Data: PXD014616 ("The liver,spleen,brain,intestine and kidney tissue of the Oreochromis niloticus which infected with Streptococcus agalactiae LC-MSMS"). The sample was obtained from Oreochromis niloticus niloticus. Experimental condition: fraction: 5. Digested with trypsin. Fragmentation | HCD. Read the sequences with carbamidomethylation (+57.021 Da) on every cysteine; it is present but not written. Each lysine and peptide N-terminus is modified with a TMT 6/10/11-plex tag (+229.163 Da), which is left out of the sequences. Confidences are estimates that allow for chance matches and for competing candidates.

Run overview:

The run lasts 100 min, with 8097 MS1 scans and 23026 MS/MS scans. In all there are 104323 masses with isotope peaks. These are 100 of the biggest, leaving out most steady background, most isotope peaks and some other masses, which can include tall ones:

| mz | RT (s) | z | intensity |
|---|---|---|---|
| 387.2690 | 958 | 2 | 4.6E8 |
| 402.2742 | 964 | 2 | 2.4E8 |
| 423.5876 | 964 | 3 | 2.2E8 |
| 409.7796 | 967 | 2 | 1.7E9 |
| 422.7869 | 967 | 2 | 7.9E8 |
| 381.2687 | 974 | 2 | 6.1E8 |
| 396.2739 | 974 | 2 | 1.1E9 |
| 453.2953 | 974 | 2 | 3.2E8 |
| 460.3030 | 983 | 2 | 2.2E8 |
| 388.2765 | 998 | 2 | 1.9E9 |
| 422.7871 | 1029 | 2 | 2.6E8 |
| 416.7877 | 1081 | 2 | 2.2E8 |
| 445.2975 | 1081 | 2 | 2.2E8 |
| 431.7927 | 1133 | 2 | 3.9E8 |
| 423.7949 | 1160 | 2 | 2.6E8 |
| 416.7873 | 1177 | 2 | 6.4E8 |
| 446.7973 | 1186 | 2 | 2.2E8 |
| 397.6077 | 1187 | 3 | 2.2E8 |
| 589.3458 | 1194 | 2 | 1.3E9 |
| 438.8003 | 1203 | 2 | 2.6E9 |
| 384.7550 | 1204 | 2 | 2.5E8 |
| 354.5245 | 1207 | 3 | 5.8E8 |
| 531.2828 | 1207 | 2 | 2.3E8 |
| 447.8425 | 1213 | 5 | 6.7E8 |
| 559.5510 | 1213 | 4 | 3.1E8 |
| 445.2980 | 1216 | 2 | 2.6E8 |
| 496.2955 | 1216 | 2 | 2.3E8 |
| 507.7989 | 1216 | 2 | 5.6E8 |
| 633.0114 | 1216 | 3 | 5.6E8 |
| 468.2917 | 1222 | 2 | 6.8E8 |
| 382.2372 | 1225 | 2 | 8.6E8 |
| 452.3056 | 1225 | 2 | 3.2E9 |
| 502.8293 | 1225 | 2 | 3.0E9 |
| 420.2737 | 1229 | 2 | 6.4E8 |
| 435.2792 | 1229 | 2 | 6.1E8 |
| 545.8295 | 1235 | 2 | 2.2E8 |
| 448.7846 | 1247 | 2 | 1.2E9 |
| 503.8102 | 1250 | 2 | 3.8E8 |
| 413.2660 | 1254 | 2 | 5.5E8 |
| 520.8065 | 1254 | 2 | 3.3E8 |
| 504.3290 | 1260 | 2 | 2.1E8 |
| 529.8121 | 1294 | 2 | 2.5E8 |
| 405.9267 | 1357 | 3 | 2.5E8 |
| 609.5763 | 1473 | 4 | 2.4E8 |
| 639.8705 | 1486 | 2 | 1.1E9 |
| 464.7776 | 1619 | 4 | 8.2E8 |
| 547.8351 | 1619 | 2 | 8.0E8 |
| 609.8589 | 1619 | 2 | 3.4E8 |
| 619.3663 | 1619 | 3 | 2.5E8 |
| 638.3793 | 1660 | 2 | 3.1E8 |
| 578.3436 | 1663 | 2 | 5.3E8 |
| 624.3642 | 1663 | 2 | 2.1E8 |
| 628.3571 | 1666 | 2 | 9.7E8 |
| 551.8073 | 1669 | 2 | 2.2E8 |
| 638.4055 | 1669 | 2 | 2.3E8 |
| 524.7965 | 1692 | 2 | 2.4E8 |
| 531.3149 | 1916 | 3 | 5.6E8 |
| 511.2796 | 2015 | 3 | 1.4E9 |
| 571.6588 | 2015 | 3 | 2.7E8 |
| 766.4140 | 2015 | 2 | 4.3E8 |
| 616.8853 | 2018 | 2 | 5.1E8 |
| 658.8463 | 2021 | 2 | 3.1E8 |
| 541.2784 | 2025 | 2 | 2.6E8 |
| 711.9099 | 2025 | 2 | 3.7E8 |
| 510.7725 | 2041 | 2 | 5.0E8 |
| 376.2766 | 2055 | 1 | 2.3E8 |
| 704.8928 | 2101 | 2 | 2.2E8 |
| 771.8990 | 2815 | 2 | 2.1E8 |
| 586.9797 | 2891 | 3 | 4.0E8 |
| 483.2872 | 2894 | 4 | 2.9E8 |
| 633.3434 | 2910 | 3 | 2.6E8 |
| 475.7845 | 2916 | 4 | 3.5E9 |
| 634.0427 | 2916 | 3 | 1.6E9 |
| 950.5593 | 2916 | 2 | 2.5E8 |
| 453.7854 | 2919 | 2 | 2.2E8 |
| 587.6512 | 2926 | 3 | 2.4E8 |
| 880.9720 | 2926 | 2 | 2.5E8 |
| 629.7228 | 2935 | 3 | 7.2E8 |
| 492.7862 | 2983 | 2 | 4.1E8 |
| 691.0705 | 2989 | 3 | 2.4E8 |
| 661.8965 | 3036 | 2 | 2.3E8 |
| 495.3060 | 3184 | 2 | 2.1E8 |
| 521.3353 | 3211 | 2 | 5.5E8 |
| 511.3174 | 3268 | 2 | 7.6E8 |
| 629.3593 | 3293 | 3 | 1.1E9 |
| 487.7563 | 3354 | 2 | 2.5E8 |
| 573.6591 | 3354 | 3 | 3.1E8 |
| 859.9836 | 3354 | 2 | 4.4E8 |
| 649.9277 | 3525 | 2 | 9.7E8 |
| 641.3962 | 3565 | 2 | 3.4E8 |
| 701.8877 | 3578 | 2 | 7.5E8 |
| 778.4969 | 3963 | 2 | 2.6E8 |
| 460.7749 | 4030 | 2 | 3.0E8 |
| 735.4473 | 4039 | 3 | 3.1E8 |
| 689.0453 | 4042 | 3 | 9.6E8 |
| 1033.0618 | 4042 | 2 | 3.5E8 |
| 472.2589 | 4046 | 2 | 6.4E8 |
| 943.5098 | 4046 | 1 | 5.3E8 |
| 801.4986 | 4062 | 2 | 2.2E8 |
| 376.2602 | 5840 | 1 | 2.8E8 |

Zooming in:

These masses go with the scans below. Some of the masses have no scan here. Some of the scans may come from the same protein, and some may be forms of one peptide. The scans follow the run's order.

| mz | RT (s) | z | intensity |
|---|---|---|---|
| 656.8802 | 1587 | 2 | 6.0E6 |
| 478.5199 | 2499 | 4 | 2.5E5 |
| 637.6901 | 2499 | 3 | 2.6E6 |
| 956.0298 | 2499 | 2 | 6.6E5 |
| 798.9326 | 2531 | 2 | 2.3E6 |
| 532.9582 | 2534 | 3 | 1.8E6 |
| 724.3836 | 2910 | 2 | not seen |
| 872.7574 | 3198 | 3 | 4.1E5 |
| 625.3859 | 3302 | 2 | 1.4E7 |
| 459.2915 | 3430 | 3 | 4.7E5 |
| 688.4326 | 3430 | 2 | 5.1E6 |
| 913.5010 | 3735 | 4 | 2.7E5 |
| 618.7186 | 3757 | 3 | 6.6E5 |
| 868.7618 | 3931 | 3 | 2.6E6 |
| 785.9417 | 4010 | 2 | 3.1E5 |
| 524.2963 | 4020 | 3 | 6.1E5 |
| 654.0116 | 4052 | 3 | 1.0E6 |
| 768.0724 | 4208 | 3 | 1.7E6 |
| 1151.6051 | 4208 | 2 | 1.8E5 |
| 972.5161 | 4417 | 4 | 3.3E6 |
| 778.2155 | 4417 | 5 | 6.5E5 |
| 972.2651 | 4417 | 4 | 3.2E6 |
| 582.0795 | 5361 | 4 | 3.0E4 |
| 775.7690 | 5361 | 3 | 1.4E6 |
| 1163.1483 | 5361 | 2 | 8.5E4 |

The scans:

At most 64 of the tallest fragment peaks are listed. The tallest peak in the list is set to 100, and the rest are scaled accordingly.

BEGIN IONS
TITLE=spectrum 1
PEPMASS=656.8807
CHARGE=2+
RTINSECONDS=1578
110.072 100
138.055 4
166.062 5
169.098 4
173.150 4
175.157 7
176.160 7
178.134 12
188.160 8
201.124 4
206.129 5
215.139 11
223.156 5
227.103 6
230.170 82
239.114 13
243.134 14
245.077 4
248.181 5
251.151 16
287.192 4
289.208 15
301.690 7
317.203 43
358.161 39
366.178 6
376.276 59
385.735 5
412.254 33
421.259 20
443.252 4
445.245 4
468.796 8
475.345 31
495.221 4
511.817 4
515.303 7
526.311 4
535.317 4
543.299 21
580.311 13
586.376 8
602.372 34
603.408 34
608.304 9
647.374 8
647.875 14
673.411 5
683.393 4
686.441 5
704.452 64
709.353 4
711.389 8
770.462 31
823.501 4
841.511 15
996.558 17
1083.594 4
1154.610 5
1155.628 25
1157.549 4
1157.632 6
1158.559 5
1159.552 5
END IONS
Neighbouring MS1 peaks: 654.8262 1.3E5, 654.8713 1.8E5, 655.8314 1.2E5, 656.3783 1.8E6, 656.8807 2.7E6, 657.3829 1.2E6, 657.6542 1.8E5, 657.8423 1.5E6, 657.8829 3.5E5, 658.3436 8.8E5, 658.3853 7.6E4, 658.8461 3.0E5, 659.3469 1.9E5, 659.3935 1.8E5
Identified fragments: 230.170 is whole tag | 289.208 is a1 | 317.203 is b1 | 376.276 is y1 | 385.735 is y5(2+) | 515.303 is a3 | 543.299 is b3 | 602.372 is y3 | 647.875 is prec-H2O(2+) | 673.411 is y4 | 683.393 is a5 | 711.389 is b5 | 770.462 is y5 | 996.558 is y7
Hits:
1) SPEPAPEK | highly likely, 95%
From: 2',3'-cyclic-nucleotide 3'-phosphodiesterase (CNP, I3IXM1)

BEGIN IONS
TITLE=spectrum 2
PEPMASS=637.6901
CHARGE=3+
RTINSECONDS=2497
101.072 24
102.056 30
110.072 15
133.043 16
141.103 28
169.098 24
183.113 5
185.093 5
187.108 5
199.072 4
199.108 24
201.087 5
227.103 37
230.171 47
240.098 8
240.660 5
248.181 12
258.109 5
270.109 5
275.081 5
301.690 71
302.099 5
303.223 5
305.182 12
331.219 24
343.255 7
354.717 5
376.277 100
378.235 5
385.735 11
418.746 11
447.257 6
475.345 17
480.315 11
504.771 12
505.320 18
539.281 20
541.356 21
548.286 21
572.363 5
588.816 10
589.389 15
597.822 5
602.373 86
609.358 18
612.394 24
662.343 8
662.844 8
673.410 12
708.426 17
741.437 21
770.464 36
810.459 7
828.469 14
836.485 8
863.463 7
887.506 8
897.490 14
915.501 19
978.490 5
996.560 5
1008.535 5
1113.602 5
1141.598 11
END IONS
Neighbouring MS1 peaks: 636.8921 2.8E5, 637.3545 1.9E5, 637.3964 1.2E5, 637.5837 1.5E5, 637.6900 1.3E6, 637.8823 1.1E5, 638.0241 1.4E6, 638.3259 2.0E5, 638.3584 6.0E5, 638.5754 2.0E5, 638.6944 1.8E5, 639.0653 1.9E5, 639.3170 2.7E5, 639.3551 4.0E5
Relative to scan 1, the neutral mass is about 598.30 Da heavier. Recurring here: that scan's y1, y3, y4, y5, y5(2+) and y7. Shifted by that mass: that scan's b1 to 915.501 (b7 here), b3 to 1141.598 (b9 here).
Identified fragments: 102.056 is E immonium | 141.103 is int(PA-CO) | 169.098 is int(PA) | 185.093 is int(SP) | 199.108 is int(PE-CO) | 201.087 is int(AE) | 227.103 is int(PE) | 230.171 is whole tag | 301.690 is y3(2+) | 303.223 is a1 | 331.219 is b1 | 376.277 is y1 | 385.735 is y5(2+) | 505.320 is y2 | 541.356 is b3 | 602.373 is y3 | 612.394 is b4 | 673.410 is y4 | 741.437 is b5 | 770.464 is y5 | 810.459 is b6-H2O | 828.469 is b6 | 887.506 is a7 | 897.490 is b7-H2O | 915.501 is b7 | 996.560 is y7 | 1113.602 is a9 | 1141.598 is b9
Hits:
1) TPLAESSPEPAPEK | almost certain, 99%
From: 2',3'-cyclic-nucleotide 3'-phosphodiesterase (CNP, I3IXM1)

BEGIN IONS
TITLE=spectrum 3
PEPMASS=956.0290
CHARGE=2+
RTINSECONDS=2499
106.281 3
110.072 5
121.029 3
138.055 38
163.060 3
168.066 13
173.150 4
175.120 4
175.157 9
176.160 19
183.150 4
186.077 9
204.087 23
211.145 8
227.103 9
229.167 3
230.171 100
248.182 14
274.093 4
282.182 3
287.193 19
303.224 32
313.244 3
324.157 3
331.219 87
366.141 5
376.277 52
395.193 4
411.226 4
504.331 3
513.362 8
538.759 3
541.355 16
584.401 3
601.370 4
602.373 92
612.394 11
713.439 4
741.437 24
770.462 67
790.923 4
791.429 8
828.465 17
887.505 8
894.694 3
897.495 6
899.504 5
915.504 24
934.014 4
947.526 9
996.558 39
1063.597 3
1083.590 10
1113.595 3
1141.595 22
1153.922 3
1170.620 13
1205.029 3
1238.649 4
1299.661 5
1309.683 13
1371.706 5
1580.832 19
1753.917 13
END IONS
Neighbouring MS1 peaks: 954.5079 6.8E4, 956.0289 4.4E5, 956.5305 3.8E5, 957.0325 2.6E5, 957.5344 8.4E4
The same neutral mass as scan 2, in a different charge state and at about the same time. Shared peaks include scan 2's b5, b6, b7, b9, y1, y3, y5 and y7.
Identified fragments: 183.150 is int(PL-CO) | 211.145 is int(PL) | 227.103 is int(PE) | 230.171 is whole tag | 282.182 is int(PLA) | 303.224 is a1 | 324.157 is int(PEP) | 331.219 is b1 | 376.277 is y1 | 395.193 is int(PEPA) | 411.226 is int(PLAE) | 513.362 is a3 | 541.355 is b3 | 584.401 is a4 | 602.373 is y3 | 612.394 is b4 | 713.439 is a5 | 741.437 is b5 | 770.462 is y5 | 790.923 is y13(2+) | 828.465 is b6 | 887.505 is a7 | 897.495 is b7-H2O | 899.504 is y6 | 915.504 is b7 | 996.558 is y7 | 1083.590 is y8 | 1113.595 is a9 | 1141.595 is b9 | 1170.620 is y9 | 1238.649 is b10 | 1299.661 is y10 | 1309.683 is b11 | 1580.832 is y13
Hits:
1) TPLAESSPEPAPEK | almost certain, 99%
From: 2',3'-cyclic-nucleotide 3'-phosphodiesterase (CNP, I3IXM1)

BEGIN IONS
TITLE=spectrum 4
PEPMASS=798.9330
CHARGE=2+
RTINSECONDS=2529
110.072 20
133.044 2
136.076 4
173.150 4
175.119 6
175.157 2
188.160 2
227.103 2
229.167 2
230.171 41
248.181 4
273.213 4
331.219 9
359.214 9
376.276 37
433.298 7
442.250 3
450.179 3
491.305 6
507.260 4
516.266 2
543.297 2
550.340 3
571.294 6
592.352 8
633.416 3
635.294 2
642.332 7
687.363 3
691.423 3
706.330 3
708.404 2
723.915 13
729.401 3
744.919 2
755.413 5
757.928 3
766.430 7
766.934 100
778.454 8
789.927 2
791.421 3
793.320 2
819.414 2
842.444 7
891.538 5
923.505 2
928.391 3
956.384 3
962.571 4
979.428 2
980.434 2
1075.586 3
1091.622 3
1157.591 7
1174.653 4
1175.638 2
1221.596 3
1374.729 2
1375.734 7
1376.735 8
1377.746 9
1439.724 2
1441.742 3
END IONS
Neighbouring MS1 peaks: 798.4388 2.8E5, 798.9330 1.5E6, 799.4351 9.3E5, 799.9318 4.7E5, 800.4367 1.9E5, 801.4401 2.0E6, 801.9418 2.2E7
Identified fragments: 230.171 is whole tag | 331.219 is a1 | 359.214 is b1 | 376.276 is y1 | 442.250 is b2-CH4SO | 491.305 is y2 | 571.294 is b3-CH4SO | 592.352 is y3 | 635.294 is b3 | 642.332 is b4-CH4SO | 691.423 is y4 | 706.330 is b4 | 755.413 is b5-CH4SO | 766.934 is prec-CH4SO(2+) | 778.454 is y5 | 789.927 is prec-H2O(2+) | 791.421 is a5 | 819.414 is b5 | 842.444 is b6-CH4SO | 891.538 is y6 | 962.571 is y7 | 1091.622 is y8 | 1157.591 is b9-CH4SO | 1174.653 is y9-CH4SO | 1221.596 is b9
Hits:
1) EM(+15.99)EALSVTDK | almost certain, 99%
From: 2',3'-cyclic-nucleotide 3'-phosphodiesterase (CNP, I3IXM1)

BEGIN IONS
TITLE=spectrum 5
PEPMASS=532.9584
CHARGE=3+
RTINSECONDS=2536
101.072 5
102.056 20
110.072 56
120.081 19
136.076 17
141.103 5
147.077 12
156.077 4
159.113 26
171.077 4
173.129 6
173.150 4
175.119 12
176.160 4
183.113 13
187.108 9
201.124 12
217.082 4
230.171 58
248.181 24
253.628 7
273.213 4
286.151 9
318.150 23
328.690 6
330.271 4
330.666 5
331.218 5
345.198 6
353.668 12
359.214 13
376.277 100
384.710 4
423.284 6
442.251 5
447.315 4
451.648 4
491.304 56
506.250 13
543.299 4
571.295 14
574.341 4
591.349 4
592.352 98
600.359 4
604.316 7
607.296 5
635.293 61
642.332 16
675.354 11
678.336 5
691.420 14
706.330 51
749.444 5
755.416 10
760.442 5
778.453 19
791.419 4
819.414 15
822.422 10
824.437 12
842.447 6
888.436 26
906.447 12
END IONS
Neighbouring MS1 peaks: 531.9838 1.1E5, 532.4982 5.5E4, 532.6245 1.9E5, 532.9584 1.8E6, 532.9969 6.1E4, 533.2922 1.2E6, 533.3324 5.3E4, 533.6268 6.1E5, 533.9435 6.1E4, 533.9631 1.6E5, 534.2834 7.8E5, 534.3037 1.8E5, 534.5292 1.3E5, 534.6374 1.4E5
Same neutral mass as scan 4, at another charge and at about the same time. The peaks in common include scan 4's b3, b4, b5, y1, y2, y3, y4 and y5.
Identified fragments: 102.056 is E immonium | 159.113 is int(SV-CO) | 173.129 is int(LS-CO) | 183.113 is int(LS-H2O) | 187.108 is int(SV) | 201.124 is int(LS) | 217.082 is int(TD) | 230.171 is whole tag | 331.218 is a1 | 359.214 is b1 | 376.277 is y1 | 442.251 is b2-CH4SO | 491.304 is y2 | 506.250 is b2 | 571.295 is b3-CH4SO | 574.341 is y3-H2O | 592.352 is y3 | 607.296 is a3 | 635.293 is b3 | 642.332 is b4-CH4SO | 678.336 is a4 | 691.420 is y4 | 706.330 is b4 | 755.416 is b5-CH4SO | 760.442 is y5-H2O | 778.453 is y5 | 791.419 is a5 | 819.414 is b5 | 842.447 is b6-CH4SO | 888.436 is b6-H2O | 906.447 is b6
Hits:
1) EM(+15.99)EALSVTDK | almost certain, 99%
From: 2',3'-cyclic-nucleotide 3'-phosphodiesterase (CNP, I3IXM1)

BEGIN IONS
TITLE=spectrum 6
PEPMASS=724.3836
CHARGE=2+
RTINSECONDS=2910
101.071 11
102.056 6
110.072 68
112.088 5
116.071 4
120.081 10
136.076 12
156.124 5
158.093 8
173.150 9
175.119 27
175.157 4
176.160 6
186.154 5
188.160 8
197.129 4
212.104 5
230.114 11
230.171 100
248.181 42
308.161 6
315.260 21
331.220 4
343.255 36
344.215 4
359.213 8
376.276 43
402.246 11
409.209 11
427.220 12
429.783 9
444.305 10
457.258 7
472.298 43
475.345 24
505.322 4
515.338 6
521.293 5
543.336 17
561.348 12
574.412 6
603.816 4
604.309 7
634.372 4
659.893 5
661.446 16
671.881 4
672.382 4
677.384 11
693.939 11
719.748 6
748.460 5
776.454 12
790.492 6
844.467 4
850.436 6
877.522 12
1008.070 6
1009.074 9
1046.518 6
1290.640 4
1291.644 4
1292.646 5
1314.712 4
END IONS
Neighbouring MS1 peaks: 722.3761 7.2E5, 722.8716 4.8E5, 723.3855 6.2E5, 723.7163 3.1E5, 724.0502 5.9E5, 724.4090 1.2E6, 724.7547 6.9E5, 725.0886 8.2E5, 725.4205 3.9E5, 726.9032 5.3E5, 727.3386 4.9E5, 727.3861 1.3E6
Identified fragments: 102.056 is E immonium | 112.088 is R-NH3 immonium | 158.093 is y1-NH3 | 175.119 is y1 | 230.171 is whole tag | 331.220 is a1 | 359.213 is b1 | 402.246 is y3 | 444.305 is a2 | 472.298 is b2 | 604.309 is y5 | 844.467 is b6 | 1046.518 is b8
Hits:
1) ELGLSDSDLNR | about even, 45%
2) other | about even, 55%
From: Centrosomal protein 43 (cep43, A0A669DJ17), if the peptide is right

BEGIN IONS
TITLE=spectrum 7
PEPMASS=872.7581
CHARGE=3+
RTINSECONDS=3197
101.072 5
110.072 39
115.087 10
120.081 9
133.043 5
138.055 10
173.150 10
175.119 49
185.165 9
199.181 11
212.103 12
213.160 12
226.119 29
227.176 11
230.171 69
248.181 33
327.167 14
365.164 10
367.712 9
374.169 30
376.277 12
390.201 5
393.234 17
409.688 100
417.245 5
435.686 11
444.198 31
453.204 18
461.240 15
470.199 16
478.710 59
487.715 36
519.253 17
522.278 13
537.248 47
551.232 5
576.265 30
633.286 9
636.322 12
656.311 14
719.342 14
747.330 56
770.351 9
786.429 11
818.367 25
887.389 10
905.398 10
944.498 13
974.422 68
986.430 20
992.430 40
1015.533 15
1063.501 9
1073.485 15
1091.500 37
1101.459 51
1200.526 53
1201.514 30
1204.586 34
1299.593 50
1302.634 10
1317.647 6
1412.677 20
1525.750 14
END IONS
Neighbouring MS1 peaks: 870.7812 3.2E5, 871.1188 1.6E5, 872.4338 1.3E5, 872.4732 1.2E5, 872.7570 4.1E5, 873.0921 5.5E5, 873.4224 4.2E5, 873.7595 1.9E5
Identified fragments: 101.072 is Q immonium | 110.072 is H immonium | 133.043 is C(cam) immonium | 175.119 is y1 | 185.165 is int(VL-CO) | 199.181 is int(LI-CO) | 213.160 is int(VL) | 227.176 is int(LI) | 230.171 is whole tag | 390.201 is b1 | 461.240 is b2 | 519.253 is y4 | 551.232 is y9(2+) | 576.265 is b3 | 633.286 is b4 | 656.311 is y5 | 719.342 is y20(3+) | 747.330 is b5 | 770.351 is y6 | 818.367 is b6 | 887.389 is b7-H2O | 905.398 is b7 | 974.422 is b8-H2O | 986.430 is y8 | 992.430 is b8 | 1063.501 is a9 | 1073.485 is b9-H2O | 1091.500 is b9 | 1101.459 is y9 | 1200.526 is y10 | 1204.586 is b10 | 1299.593 is y11 | 1412.677 is y12 | 1525.750 is y13
Hits:
1) CADGNASSVLIVVDDTNHTQDR | almost certain, 99%
From: 2',3'-cyclic-nucleotide 3'-phosphodiesterase (CNP, I3IXM1)

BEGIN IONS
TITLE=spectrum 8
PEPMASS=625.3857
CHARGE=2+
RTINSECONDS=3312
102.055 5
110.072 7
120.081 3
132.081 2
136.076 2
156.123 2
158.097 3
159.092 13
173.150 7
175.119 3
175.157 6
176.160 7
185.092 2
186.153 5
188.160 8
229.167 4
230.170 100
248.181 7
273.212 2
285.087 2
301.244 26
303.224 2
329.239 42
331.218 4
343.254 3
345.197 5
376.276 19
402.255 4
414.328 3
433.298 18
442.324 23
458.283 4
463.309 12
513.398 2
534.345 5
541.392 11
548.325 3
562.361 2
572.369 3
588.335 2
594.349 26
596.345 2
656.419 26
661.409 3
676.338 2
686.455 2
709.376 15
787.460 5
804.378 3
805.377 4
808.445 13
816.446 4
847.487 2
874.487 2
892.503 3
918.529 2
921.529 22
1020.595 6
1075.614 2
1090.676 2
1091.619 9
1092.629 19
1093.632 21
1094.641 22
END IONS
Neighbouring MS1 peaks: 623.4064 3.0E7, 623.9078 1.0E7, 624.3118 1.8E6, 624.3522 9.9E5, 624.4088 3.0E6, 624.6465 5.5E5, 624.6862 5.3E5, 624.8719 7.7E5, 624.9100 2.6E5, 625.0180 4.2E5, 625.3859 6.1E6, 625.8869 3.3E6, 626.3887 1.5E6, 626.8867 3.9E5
Identified fragments: 230.170 is whole tag | 301.244 is a1 | 329.239 is b1 | 376.276 is y1 | 414.328 is a2 | 442.324 is b2 | 463.309 is y2 | 513.398 is a3 | 541.392 is b3 | 594.349 is y3 | 656.419 is b4 | 709.376 is y4 | 787.460 is b5 | 808.445 is y5 | 874.487 is b6 | 921.529 is y6
Hits:
1) VLVDMSK | almost certain, 99%
From: T-complex protein 1 subunit beta (CCT2, I3Y505)

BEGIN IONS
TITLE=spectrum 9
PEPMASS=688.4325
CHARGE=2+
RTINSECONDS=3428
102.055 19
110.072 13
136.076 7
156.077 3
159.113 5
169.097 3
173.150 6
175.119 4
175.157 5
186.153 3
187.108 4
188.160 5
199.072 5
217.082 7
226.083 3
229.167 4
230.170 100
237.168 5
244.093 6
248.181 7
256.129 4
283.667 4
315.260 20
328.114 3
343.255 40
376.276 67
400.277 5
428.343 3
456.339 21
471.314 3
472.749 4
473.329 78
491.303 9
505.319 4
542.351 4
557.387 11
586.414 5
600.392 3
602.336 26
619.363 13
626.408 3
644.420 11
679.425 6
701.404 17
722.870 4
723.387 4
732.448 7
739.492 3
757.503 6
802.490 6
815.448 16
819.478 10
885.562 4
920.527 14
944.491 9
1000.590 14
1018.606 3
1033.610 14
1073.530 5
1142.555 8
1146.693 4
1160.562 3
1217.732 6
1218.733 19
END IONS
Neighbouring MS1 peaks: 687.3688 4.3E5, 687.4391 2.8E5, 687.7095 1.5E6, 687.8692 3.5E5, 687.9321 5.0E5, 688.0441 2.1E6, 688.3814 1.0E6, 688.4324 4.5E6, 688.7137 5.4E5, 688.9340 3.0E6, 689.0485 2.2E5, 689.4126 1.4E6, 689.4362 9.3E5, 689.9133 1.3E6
Identified fragments: 230.170 is whole tag | 244.093 is int(QD) | 315.260 is a1 | 343.255 is b1 | 376.276 is y1 | 428.343 is a2 | 456.339 is b2 | 491.303 is y2 | 557.387 is b3 | 602.336 is y3-NH3 | 619.363 is y3 | 626.408 is b4-H2O | 644.420 is b4 | 679.425 is prec-H2O(2+) | 732.448 is y4 | 739.492 is b5-H2O | 757.503 is b5 | 819.478 is y5 | 885.562 is b6 | 920.527 is y6 | 1000.590 is b7 | 1033.610 is y7
Hits:
1) LLTSIQDK | almost certain, 99%
From: 2',3'-cyclic-nucleotide 3'-phosphodiesterase (CNP, I3IXM1)

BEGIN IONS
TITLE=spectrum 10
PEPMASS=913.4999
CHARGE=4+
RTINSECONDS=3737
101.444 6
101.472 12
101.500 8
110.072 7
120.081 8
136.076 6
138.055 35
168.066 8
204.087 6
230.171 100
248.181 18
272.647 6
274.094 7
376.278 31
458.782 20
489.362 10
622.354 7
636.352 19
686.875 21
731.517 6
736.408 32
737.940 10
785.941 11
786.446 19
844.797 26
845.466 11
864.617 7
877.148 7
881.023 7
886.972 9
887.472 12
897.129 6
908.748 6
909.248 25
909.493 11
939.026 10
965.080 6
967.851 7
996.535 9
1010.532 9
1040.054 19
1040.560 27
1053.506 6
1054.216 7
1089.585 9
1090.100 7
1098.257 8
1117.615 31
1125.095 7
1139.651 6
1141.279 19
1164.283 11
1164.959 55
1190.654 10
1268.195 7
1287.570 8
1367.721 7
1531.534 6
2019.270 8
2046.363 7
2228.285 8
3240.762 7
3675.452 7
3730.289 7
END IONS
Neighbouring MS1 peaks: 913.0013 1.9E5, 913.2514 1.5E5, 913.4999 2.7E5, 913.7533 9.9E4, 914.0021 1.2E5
Identified fragments: 230.171 is whole tag | 376.278 is y1 | 458.782 is b4(2+) | 489.362 is y2 | 636.352 is b7(2+) | 686.875 is b8(2+) | 736.408 is b9(2+) | 737.940 is y9(2+) | 785.941 is b10(2+) | 786.446 is b10(2+) iso1 | 844.797 is b17(3+) | 877.148 is b18(3+) | 886.972 is b12(2+) | 887.472 is b12(2+) iso1 | 908.748 is prec-NH3(4+) | 939.026 is y13(2+) | 996.535 is y14(2+) | 1010.532 is b22(3+) | 1040.054 is y15(2+) | 1040.560 is y15(2+) iso1 | 1054.216 is b23(3+) | 1089.585 is y16(2+) | 1117.615 is y8
Hits:
1) EEAKPEETVVSDVSSEKPAEAEMLK as its M+2 isotope | almost certain, 99%
From: 2',3'-cyclic-nucleotide 3'-phosphodiesterase (CNP, I3IXM1)

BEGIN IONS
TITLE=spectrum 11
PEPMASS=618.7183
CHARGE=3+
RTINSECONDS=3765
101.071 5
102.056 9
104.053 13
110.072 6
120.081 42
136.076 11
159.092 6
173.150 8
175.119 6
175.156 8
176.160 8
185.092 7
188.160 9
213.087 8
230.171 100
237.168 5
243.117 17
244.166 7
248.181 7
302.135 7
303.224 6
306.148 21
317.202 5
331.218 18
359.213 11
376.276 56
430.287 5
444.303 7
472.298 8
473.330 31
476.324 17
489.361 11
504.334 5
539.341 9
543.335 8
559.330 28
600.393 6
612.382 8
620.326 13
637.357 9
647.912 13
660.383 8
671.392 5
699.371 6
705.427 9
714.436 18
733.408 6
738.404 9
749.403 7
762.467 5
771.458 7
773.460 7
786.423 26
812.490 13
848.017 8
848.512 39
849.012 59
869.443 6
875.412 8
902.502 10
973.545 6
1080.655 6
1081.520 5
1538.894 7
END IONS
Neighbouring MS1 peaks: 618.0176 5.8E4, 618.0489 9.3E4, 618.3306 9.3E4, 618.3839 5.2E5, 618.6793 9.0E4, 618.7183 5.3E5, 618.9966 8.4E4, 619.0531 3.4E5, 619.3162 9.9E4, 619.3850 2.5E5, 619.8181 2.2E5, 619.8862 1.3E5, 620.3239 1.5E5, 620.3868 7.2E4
Identified fragments: 102.056 is E immonium | 120.081 is F immonium | 230.171 is whole tag | 303.224 is a1 | 331.218 is b1 | 376.276 is y1 | 444.303 is b2 | 476.324 is y4(2+) | 559.330 is b3 | 612.382 is prec-H2O(3+) | 647.912 is y7(2+) | 660.383 is b4 | 705.427 is y8(2+) | 773.460 is b5 | 902.502 is b6 | 973.545 is b7
Hits:
1) TLDTLEAFKK as its M+1 isotope | almost certain, 99%
From: 2',3'-cyclic-nucleotide 3'-phosphodiesterase (CNP, I3IXM1)

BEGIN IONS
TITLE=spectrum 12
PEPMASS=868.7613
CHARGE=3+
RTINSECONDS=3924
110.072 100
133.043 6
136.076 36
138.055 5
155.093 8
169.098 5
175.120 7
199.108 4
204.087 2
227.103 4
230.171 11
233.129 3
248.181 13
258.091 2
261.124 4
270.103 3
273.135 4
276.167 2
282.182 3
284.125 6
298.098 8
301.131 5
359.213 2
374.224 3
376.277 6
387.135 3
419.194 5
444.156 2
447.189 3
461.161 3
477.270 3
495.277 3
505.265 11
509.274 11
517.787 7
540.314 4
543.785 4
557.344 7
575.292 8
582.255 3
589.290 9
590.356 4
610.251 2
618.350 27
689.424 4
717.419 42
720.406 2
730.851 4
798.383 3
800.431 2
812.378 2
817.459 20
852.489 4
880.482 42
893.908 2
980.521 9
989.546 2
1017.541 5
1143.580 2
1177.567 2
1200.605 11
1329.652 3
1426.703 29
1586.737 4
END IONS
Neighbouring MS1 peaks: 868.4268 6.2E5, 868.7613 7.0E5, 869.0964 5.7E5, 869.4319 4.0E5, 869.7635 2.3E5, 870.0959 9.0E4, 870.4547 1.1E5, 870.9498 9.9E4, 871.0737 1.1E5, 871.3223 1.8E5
Identified fragments: 110.072 is H immonium | 133.043 is C(cam) immonium | 136.076 is Y immonium | 169.098 is int(PA) | 175.120 is y1 | 199.108 is int(PE-CO) | 227.103 is int(PE) | 230.171 is whole tag | 233.129 is int(YP-CO) | 258.091 is int(CP) | 261.124 is int(YP) | 270.103 is int(HC-CO) | 273.135 is int(YH-CO) | 276.167 is y2 | 282.182 is int(PAI) | 284.125 is int(PEG) | 298.098 is int(HC) | 301.131 is int(YH) | 374.224 is b2 | 387.135 is int(CPE) | 444.156 is int(CPEG) | 447.189 is int(PEGY) | 461.161 is int(YHC) | 477.270 is a3 | 505.265 is b3 | 509.274 is b7(2+) | 540.314 is y5-NH3 | 557.344 is y5 | 589.290 is b8(2+) | 590.356 is a4 | 610.251 is int(PEGYY) | 618.350 is b4 | 689.424 is a5 | 717.419 is b5 | 720.406 is y6 | 730.851 is b11(2+) | 800.431 is y7-NH3 | 812.378 is b12(2+) | 817.459 is y7 | 852.489 is a6 | 880.482 is b6 | 893.908 is b13(2+) | 980.521 is y8 | 989.546 is a7 | 1017.541 is b7 | 1143.580 is y9 | 1177.567 is b8 | 1200.605 is y10 | 1329.652 is y11 | 1426.703 is y12 | 1586.737 is y13
Hits:
1) GSMLVYHCPEGYYPYPAITR as its M+1 isotope | almost certain, 99%
From: C3/C5 convertase (LOC100707990, I3JBG0)

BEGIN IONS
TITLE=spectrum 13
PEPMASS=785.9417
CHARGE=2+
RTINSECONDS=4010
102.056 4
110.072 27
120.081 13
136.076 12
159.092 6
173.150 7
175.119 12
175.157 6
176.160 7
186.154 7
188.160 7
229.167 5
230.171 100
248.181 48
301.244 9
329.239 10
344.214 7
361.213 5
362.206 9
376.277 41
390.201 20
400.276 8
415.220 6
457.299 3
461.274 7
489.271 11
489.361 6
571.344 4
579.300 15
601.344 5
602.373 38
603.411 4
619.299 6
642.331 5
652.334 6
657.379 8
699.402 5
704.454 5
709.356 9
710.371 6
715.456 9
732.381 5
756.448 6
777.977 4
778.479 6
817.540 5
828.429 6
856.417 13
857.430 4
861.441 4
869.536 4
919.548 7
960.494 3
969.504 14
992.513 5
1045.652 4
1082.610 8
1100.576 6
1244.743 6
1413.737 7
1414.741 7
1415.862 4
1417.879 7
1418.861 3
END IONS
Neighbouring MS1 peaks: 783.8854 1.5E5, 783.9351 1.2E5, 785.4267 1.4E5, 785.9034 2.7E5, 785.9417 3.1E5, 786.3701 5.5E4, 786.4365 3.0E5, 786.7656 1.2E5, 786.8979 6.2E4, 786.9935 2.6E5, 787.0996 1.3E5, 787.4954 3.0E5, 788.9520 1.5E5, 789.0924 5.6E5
Identified fragments: 102.056 is E immonium | 120.081 is F immonium | 136.076 is Y immonium | 230.171 is whole tag | 362.206 is a1 | 376.277 is y1 | 390.201 is b1 | 461.274 is a2 | 489.271 is b2 | 602.373 is y3 | 652.334 is b3 | 709.356 is b4 | 715.456 is y4 | 828.429 is a5 | 856.417 is b5 | 919.548 is y6 | 969.504 is b6 | 1082.610 is y7
Hits:
1) CVYGFLPEK | almost certain, 99%
From: C3/C5 convertase (LOC100707990, I3JBG0)

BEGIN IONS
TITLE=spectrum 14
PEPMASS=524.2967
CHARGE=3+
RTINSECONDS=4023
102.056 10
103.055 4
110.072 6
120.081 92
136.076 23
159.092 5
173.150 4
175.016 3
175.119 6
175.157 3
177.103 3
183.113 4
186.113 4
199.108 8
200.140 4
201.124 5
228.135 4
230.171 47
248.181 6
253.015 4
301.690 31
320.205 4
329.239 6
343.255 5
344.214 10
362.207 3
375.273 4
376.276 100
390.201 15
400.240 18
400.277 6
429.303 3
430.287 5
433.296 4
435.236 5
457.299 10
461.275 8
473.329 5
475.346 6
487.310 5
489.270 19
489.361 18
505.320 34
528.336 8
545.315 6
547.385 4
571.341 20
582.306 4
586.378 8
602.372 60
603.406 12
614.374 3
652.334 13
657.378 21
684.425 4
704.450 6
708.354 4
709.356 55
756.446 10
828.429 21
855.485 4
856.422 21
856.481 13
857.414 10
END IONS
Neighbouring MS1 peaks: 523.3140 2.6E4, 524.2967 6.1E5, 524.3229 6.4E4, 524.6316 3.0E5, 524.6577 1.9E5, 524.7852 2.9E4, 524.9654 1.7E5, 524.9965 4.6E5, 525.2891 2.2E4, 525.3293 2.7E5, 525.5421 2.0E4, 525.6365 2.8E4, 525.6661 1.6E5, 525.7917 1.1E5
The same neutral mass as scan 13, in a different charge state and at about the same time. The peaks in common include scan 13's b1, b2, b3, b4, b5, y1 and y3.
Identified fragments: 102.056 is E immonium | 120.081 is F immonium | 136.076 is Y immonium | 230.171 is whole tag | 301.690 is y3(2+) | 362.207 is a1 | 376.276 is y1 | 390.201 is b1 | 461.275 is a2 | 487.310 is y2-H2O | 489.270 is b2 | 505.320 is y2 | 602.372 is y3 | 652.334 is b3 | 709.356 is b4 | 828.429 is a5 | 856.422 is b5
Hits:
1) CVYGFLPEK | almost certain, 99%
From: C3/C5 convertase (LOC100707990, I3JBG0)

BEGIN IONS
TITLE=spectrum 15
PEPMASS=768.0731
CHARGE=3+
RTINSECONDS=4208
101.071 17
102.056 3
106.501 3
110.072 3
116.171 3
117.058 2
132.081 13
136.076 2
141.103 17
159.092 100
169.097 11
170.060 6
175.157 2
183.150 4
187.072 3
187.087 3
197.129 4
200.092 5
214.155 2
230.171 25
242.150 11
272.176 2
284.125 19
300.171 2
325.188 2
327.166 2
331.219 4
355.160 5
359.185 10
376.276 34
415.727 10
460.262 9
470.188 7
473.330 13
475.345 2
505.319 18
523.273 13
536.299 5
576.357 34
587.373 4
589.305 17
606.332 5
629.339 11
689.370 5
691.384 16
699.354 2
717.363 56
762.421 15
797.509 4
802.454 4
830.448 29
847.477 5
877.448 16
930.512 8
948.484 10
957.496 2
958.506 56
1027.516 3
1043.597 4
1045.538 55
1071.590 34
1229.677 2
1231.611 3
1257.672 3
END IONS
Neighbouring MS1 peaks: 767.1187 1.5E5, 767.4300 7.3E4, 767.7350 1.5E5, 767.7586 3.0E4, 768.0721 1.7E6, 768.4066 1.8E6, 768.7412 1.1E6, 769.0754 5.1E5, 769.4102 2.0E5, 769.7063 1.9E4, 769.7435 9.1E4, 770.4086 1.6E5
Identified fragments: 101.071 is Q immonium | 102.056 is E immonium | 141.103 is int(PA-CO) | 159.092 is W immonium | 169.097 is int(PA) | 187.072 is int(AD) | 214.155 is int(QL-CO) | 230.171 is whole tag | 242.150 is int(QL) | 272.176 is int(LW-CO) | 284.125 is int(PAD) | 300.171 is int(LW) | 331.219 is b1 | 355.160 is int(PADA) | 376.276 is y1 | 460.262 is b2 | 470.188 is int(PADAD) | 505.319 is y2 | 523.273 is y8(2+) | 576.357 is y3 | 589.305 is b3 | 689.370 is a4 | 691.384 is y4 | 699.354 is b4-H2O | 717.363 is b4 | 762.421 is y5 | 802.454 is a5 | 830.448 is b5 | 877.448 is y6 | 930.512 is a6 | 948.484 is y7 | 958.506 is b6 | 1043.597 is a7 | 1045.538 is y8 | 1071.590 is b7 | 1229.677 is a8 | 1231.611 is y9 | 1257.672 is b8
Hits:
1) TEEQLQLWPADADAEK | almost certain, 99%
From: 2',3'-cyclic-nucleotide 3'-phosphodiesterase (CNP, I3IXM1)

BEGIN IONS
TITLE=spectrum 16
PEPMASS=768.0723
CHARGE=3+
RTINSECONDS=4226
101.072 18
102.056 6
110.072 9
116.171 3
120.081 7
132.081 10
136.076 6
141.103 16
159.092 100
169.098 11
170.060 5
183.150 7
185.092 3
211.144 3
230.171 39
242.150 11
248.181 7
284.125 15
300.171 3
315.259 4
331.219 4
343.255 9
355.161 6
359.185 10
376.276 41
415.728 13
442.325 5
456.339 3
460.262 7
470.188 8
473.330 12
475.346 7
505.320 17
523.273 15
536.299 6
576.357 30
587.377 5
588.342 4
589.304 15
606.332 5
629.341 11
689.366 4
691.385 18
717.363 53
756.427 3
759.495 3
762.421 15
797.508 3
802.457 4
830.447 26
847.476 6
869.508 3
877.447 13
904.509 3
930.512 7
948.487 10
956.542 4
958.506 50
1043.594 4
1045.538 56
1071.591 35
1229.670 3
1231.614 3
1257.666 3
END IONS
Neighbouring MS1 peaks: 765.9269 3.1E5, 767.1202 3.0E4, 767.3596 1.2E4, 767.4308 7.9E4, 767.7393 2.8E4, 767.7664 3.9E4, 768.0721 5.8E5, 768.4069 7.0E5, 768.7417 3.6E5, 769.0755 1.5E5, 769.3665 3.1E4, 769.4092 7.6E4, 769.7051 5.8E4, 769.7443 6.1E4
Same precursor as scan 15 and at about the same time. Shared peaks include scan 15's y3, y4, y5, y6, y7, y8, y8(2+) and y9.
Identified fragments: 101.072 is Q immonium | 102.056 is E immonium | 141.103 is int(PA-CO) | 159.092 is W immonium | 169.098 is int(PA) | 230.171 is whole tag | 242.150 is int(QL) | 284.125 is int(PAD) | 300.171 is int(LW) | 331.219 is b1 | 355.161 is int(PADA) | 376.276 is y1 | 460.262 is b2 | 470.188 is int(PADAD) | 505.320 is y2 | 523.273 is y8(2+) | 576.357 is y3 | 589.304 is b3 | 689.366 is a4 | 691.385 is y4 | 717.363 is b4 | 762.421 is y5 | 802.457 is a5 | 830.447 is b5 | 877.447 is y6 | 930.512 is a6 | 948.487 is y7 | 958.506 is b6 | 1043.594 is a7 | 1045.538 is y8 | 1071.591 is b7 | 1229.670 is a8 | 1231.614 is y9 | 1257.666 is b8
Hits:
1) TEEQLQLWPADADAEK | almost certain, 99%
From: 2',3'-cyclic-nucleotide 3'-phosphodiesterase (CNP, I3IXM1)

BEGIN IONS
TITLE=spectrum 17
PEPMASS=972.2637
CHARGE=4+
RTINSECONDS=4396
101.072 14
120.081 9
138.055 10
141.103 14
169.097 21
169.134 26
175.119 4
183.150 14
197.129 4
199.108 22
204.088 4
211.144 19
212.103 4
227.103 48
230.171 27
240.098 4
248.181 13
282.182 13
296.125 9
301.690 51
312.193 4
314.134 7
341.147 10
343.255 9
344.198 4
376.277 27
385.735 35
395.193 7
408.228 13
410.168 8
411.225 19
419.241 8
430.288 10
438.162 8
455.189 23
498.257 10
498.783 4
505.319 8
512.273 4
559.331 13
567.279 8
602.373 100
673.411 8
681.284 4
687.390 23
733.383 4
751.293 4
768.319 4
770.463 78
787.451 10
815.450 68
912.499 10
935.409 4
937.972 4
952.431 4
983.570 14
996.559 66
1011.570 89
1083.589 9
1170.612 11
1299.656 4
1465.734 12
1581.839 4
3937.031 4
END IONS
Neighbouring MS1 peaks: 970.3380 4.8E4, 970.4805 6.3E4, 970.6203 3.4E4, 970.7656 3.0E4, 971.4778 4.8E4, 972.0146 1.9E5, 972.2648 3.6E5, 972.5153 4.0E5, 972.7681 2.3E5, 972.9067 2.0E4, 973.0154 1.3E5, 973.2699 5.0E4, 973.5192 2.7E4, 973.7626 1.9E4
Identified fragments: 101.072 is Q immonium | 141.103 is int(PA-CO) | 169.097 is int(PA) | 169.134 is int(PV-CO) | 183.150 is int(PL-CO) | 197.129 is int(PV) | 199.108 is int(TP) | 211.144 is int(PL) | 212.103 is int(NP) | 227.103 is int(PE) | 230.171 is whole tag | 282.182 is int(PLA) | 296.125 is int(PES-H2O) | 301.690 is y3(2+) | 312.193 is int(TPL) | 314.134 is int(PES) | 341.147 is int(PEN) | 343.255 is b1 | 376.277 is y1 | 385.735 is y5(2+) | 395.193 is int(PEPA) | 411.225 is int(PLAE) | 430.288 is b2 | 455.189 is int(PENN) | 498.257 is int(PESLA) | 498.783 is y7(2+) | 505.319 is y2 | 559.331 is b3 | 602.373 is y3 | 673.411 is y4 | 681.284 is int(PENNPE) | 687.390 is b4 | 770.463 is y5 | 787.451 is a5 | 815.450 is b5 | 912.499 is b6 | 983.570 is a7 | 996.559 is y7 | 1011.570 is b7 | 1083.589 is y8 | 1170.612 is y9 | 1299.656 is y10
Hits:
1) ISEQQPVPENNPESLALQTPLAESSPEPAPEK as its M+1 isotope | almost certain, 98%
From: 2',3'-cyclic-nucleotide 3'-phosphodiesterase (CNP, I3IXM1)

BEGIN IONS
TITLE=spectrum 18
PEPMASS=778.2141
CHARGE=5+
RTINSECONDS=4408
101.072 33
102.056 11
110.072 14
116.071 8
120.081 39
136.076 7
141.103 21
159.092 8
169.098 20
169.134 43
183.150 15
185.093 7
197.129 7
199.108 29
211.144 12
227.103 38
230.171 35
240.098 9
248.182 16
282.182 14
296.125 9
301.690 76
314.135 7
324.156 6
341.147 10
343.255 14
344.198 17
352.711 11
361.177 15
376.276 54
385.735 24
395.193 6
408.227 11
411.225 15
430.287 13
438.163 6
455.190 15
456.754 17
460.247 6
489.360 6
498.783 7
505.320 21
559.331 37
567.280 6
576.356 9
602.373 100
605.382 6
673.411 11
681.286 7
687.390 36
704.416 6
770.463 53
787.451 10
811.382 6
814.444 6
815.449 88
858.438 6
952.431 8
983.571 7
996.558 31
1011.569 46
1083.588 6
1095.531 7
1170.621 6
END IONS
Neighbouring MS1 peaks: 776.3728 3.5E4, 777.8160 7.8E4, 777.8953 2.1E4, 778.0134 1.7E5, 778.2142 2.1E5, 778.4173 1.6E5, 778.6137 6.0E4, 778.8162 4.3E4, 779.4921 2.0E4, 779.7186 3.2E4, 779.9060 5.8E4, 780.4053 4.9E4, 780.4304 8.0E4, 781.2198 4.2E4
Identified fragments: 101.072 is Q immonium | 102.056 is E immonium | 141.103 is int(PA-CO) | 169.098 is int(PA) | 169.134 is int(PV-CO) | 183.150 is int(PL-CO) | 185.093 is int(SP) | 197.129 is int(PV) | 199.108 is int(TP) | 211.144 is int(PL) | 227.103 is int(PE) | 230.171 is whole tag | 282.182 is int(PLA) | 296.125 is int(PES-H2O) | 301.690 is y3(2+) | 314.135 is int(PES) | 324.156 is int(PEP) | 341.147 is int(PEN) | 343.255 is b1 | 376.276 is y1 | 385.735 is y5(2+) | 395.193 is int(PEPA) | 411.225 is int(PLAE) | 430.287 is b2 | 455.190 is int(PENN) | 498.783 is y7(2+) | 505.320 is y2 | 559.331 is b3 | 602.373 is y3 | 673.411 is y4 | 681.286 is int(PENNPE) | 687.390 is b4 | 770.463 is y5 | 787.451 is a5 | 815.449 is b5 | 983.571 is a7 | 996.558 is y7 | 1011.569 is b7 | 1083.588 is y8 | 1170.621 is y9
Hits:
1) ISEQQPVPENNPESLALQTPLAESSPEPAPEK as its M+2 isotope | highly likely, 85%
2) other | less likely, 15%
From: 2',3'-cyclic-nucleotide 3'-phosphodiesterase (CNP, I3IXM1)

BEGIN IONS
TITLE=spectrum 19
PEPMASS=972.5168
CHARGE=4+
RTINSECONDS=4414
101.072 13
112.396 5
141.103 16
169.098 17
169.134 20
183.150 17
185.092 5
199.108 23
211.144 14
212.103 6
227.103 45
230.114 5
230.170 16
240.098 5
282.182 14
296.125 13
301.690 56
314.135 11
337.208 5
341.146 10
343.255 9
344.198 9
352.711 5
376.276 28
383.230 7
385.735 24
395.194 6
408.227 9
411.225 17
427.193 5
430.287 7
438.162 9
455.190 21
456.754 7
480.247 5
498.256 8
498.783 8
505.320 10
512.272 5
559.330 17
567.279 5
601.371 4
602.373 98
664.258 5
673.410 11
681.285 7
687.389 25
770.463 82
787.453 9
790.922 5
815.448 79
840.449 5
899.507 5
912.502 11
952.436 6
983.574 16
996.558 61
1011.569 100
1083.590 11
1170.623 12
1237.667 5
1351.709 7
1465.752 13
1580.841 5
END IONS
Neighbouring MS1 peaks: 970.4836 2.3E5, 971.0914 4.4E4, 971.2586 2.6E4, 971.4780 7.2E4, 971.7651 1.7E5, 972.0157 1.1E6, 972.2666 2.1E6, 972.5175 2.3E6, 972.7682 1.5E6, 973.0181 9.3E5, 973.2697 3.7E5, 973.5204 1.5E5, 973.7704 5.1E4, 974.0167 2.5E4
Identified fragments: 101.072 is Q immonium | 141.103 is int(PA-CO) | 169.098 is int(PA) | 183.150 is int(PL-CO) | 185.092 is int(SP) | 199.108 is int(TP) | 211.144 is int(PL) | 212.103 is int(NP) | 227.103 is int(PE) | 230.114 is int(QT) | 230.170 is whole tag | 282.182 is int(PLA) | 296.125 is int(PES-H2O) | 301.690 is y3(2+) | 314.135 is int(PES) | 337.208 is y4(2+) | 341.146 is int(PEN) | 343.255 is b1 | 376.276 is y1 | 383.230 is int(TPLA) | 385.735 is y5(2+) | 395.194 is int(PEPA) | 411.225 is int(PLAE) | 430.287 is b2 | 455.190 is int(PENN) | 498.256 is int(PESLA) | 498.783 is y7(2+) | 505.320 is y2 | 559.330 is b3 | 602.373 is y3 | 673.410 is y4 | 681.285 is int(PENNPE) | 687.389 is b4 | 770.463 is y5 | 787.453 is a5 | 790.922 is y13(2+) | 815.448 is b5 | 899.507 is y6 | 912.502 is b6 | 983.574 is a7 | 996.558 is y7 | 1011.569 is b7 | 1083.590 is y8 | 1170.623 is y9 | 1237.667 is b9 | 1351.709 is b10 | 1465.752 is b11 | 1580.841 is y13
Hits:
1) ISEQQPVPENNPESLALQTPLAESSPEPAPEK as its M+2 isotope | almost certain, 98%
From: 2',3'-cyclic-nucleotide 3'-phosphodiesterase (CNP, I3IXM1)

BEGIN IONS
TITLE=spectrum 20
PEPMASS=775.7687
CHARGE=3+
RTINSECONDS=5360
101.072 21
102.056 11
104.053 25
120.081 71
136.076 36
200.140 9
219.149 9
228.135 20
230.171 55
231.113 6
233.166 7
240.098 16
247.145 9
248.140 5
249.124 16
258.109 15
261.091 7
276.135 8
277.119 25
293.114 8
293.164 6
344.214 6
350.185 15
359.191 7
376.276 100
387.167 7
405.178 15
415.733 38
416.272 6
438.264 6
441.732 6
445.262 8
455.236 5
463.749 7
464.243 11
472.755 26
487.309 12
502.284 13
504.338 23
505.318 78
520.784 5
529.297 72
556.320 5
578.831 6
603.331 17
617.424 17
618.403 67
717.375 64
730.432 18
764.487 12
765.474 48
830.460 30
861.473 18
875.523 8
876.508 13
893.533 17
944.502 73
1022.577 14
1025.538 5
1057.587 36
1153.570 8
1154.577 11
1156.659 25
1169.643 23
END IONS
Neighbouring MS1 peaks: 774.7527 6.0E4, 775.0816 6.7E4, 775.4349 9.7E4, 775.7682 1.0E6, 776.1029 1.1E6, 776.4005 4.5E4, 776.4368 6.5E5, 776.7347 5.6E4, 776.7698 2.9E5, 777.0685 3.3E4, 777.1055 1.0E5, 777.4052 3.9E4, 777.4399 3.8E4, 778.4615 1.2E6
Identified fragments: 101.072 is Q immonium | 102.056 is E immonium | 120.081 is F immonium | 200.140 is int(NL-CO) | 219.149 is int(VF-CO) | 228.135 is int(NL) | 230.171 is whole tag | 240.098 is int(EQ-H2O) | 247.145 is int(VF) | 248.140 is int(QF-CO) | 249.124 is int(FE-CO) | 258.109 is int(EQ) | 276.135 is int(QF) | 277.119 is int(FE) | 344.214 is b1 | 376.276 is y1 | 387.167 is int(FEQ-H2O) | 405.178 is int(FEQ) | 438.264 is y5-H2O(2+) | 445.262 is b2 | 487.309 is y2-H2O | 502.284 is b3 | 505.318 is y2 | 603.331 is b4 | 618.403 is y3 | 717.375 is b5 | 765.474 is y4 | 830.460 is b6 | 875.523 is y5-H2O | 876.508 is y5-NH3 | 893.533 is y5 | 944.502 is b7 | 1022.577 is y6 | 1057.587 is b8 | 1156.659 is b9 | 1169.643 is y7
Hits:
1) NTGTNLNLVFEQFLEK | almost certain, 99%
From: C3/C5 convertase (LOC100707990, I3JBG0)

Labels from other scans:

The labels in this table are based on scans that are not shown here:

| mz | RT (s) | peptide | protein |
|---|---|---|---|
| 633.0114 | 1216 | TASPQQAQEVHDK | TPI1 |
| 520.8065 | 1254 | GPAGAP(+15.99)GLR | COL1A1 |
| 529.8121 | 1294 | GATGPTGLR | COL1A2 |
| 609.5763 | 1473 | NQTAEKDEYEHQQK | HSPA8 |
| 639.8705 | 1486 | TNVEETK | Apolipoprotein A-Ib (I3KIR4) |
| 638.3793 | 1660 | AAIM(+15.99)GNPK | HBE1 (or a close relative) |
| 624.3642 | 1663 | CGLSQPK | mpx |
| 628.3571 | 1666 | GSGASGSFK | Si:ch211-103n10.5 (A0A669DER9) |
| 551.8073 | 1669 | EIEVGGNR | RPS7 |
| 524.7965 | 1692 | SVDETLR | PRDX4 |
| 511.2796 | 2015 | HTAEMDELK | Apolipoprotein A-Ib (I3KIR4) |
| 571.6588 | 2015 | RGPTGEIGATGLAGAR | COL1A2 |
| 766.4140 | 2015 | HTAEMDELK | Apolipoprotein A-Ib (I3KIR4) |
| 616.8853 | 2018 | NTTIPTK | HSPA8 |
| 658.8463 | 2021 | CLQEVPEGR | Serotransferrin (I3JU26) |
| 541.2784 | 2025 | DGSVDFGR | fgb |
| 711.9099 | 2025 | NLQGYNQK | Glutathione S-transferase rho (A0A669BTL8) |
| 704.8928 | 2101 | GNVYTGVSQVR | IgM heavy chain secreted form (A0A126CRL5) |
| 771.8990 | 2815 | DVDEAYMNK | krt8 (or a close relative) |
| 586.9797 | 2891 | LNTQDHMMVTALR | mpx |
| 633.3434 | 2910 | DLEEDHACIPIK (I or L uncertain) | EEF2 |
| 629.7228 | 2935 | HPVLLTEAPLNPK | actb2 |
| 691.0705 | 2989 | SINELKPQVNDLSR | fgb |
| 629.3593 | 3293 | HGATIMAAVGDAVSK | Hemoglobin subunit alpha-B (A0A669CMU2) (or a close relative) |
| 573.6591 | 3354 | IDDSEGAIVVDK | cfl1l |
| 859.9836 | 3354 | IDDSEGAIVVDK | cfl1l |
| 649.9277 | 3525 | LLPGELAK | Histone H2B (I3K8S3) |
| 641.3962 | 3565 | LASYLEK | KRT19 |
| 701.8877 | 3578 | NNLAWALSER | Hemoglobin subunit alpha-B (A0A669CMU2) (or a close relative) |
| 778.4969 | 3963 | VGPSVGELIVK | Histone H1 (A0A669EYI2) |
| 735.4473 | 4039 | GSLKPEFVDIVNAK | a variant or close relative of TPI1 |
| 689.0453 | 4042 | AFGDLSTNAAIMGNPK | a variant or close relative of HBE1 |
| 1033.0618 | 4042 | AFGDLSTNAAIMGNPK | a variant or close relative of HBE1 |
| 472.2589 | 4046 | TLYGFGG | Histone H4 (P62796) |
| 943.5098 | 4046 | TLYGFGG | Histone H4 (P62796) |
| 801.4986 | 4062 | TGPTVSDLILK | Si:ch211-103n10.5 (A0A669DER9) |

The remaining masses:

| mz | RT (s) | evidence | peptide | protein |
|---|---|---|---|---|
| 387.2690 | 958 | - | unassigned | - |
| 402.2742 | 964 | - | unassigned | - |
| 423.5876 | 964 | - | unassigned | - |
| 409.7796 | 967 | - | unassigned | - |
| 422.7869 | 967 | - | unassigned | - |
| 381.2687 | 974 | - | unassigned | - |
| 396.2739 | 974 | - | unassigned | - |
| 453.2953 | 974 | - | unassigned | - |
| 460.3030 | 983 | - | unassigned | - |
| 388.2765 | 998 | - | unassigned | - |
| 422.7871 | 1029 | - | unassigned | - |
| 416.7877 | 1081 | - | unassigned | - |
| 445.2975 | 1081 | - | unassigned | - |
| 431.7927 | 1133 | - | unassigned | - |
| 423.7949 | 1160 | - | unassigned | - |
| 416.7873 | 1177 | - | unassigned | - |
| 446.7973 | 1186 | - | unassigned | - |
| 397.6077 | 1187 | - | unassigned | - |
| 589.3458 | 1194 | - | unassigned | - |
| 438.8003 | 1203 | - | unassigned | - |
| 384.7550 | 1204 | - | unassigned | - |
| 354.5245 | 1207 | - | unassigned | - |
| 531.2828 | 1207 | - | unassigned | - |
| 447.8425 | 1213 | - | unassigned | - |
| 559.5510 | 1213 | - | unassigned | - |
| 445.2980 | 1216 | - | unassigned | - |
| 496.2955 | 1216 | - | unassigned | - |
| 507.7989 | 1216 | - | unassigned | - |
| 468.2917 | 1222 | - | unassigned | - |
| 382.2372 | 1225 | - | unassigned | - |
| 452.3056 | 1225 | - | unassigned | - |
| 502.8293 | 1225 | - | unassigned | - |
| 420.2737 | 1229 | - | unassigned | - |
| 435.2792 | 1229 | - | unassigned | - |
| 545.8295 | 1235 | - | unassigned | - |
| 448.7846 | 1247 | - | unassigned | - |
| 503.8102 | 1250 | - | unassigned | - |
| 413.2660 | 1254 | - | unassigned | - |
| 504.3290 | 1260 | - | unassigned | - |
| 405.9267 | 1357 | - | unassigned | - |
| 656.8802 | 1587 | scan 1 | SPEPAPEK | CNP |
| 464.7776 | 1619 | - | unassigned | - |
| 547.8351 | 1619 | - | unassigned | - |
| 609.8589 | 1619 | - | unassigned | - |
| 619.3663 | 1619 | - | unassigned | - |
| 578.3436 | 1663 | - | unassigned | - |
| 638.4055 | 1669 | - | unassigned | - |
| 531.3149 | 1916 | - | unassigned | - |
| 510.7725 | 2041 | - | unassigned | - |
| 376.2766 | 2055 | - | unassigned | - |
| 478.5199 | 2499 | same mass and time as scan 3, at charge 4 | TPLAESSPEPAPEK | CNP |
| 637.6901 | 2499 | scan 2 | TPLAESSPEPAPEK | CNP |
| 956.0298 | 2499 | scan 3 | TPLAESSPEPAPEK | CNP |
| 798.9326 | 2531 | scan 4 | EM(+15.99)EALSVTDK | CNP |
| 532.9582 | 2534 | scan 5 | EM(+15.99)EALSVTDK | CNP |
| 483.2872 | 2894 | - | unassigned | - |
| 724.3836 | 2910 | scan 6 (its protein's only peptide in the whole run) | ELGLSDSDLNR (only a guess) | cep43, if the peptide is right (rests on one peptide) |
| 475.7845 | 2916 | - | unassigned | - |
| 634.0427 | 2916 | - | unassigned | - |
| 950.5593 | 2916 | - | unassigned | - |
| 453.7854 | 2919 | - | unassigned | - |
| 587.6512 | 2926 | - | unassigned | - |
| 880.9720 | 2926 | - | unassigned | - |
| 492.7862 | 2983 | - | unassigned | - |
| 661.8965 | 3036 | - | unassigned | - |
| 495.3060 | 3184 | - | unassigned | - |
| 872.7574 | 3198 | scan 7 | CADGNASSVLIVVDDTNHTQDR | CNP |
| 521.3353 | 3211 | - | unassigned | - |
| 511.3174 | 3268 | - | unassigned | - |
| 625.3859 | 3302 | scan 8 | VLVDMSK | CCT2 |
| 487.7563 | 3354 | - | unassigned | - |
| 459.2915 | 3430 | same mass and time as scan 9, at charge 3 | LLTSIQDK | CNP |
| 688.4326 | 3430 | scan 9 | LLTSIQDK | CNP |
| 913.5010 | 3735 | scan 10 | EEAKPEETVVSDVSSEKPAEAEMLK as its M+2 isotope | CNP |
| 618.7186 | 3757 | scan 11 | TLDTLEAFKK as its M+1 isotope | CNP |
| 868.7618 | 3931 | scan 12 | GSMLVYHCPEGYYPYPAITR as its M+1 isotope | C3/C5 convertase (I3JBG0) |
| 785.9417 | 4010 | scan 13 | CVYGFLPEK | C3/C5 convertase (I3JBG0) |
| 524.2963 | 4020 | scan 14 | CVYGFLPEK | C3/C5 convertase (I3JBG0) |
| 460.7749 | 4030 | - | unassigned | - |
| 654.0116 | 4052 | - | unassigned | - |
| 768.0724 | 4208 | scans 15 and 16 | TEEQLQLWPADADAEK | CNP |
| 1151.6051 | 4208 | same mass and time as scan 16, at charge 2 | TEEQLQLWPADADAEK | CNP |
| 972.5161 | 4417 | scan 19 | ISEQQPVPENNPESLALQTPLAESSPEPAPEK as its M+2 isotope | CNP |
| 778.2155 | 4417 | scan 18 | ISEQQPVPENNPESLALQTPLAESSPEPAPEK as its M+2 isotope | CNP |
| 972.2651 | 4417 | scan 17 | ISEQQPVPENNPESLALQTPLAESSPEPAPEK as its M+1 isotope | CNP |
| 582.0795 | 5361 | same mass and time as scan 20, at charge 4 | NTGTNLNLVFEQFLEK | C3/C5 convertase (I3JBG0) |
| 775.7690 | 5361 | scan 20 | NTGTNLNLVFEQFLEK | C3/C5 convertase (I3JBG0) |
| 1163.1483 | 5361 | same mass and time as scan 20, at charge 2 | NTGTNLNLVFEQFLEK | C3/C5 convertase (I3JBG0) |
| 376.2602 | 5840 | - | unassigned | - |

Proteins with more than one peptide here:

- Scans 1, 2, 3, 4, 5, 7, 9, 10, 11, 15, 16, 17, 18 and 19: 9 peptides of 2',3'-cyclic-nucleotide 3'-phosphodiesterase (CNP, I3IXM1). These scans cover residues 82-91, 126-157, 219-243, 351-372, 436-443, 454-463 and 540-555 of its 664 residues.
- Scans 12, 13, 14 and 20: 3 peptides of C3/C5 convertase (LOC100707990, I3JBG0). These scans cover residues 48-67, 336-351 and 514-522 of its 755 residues.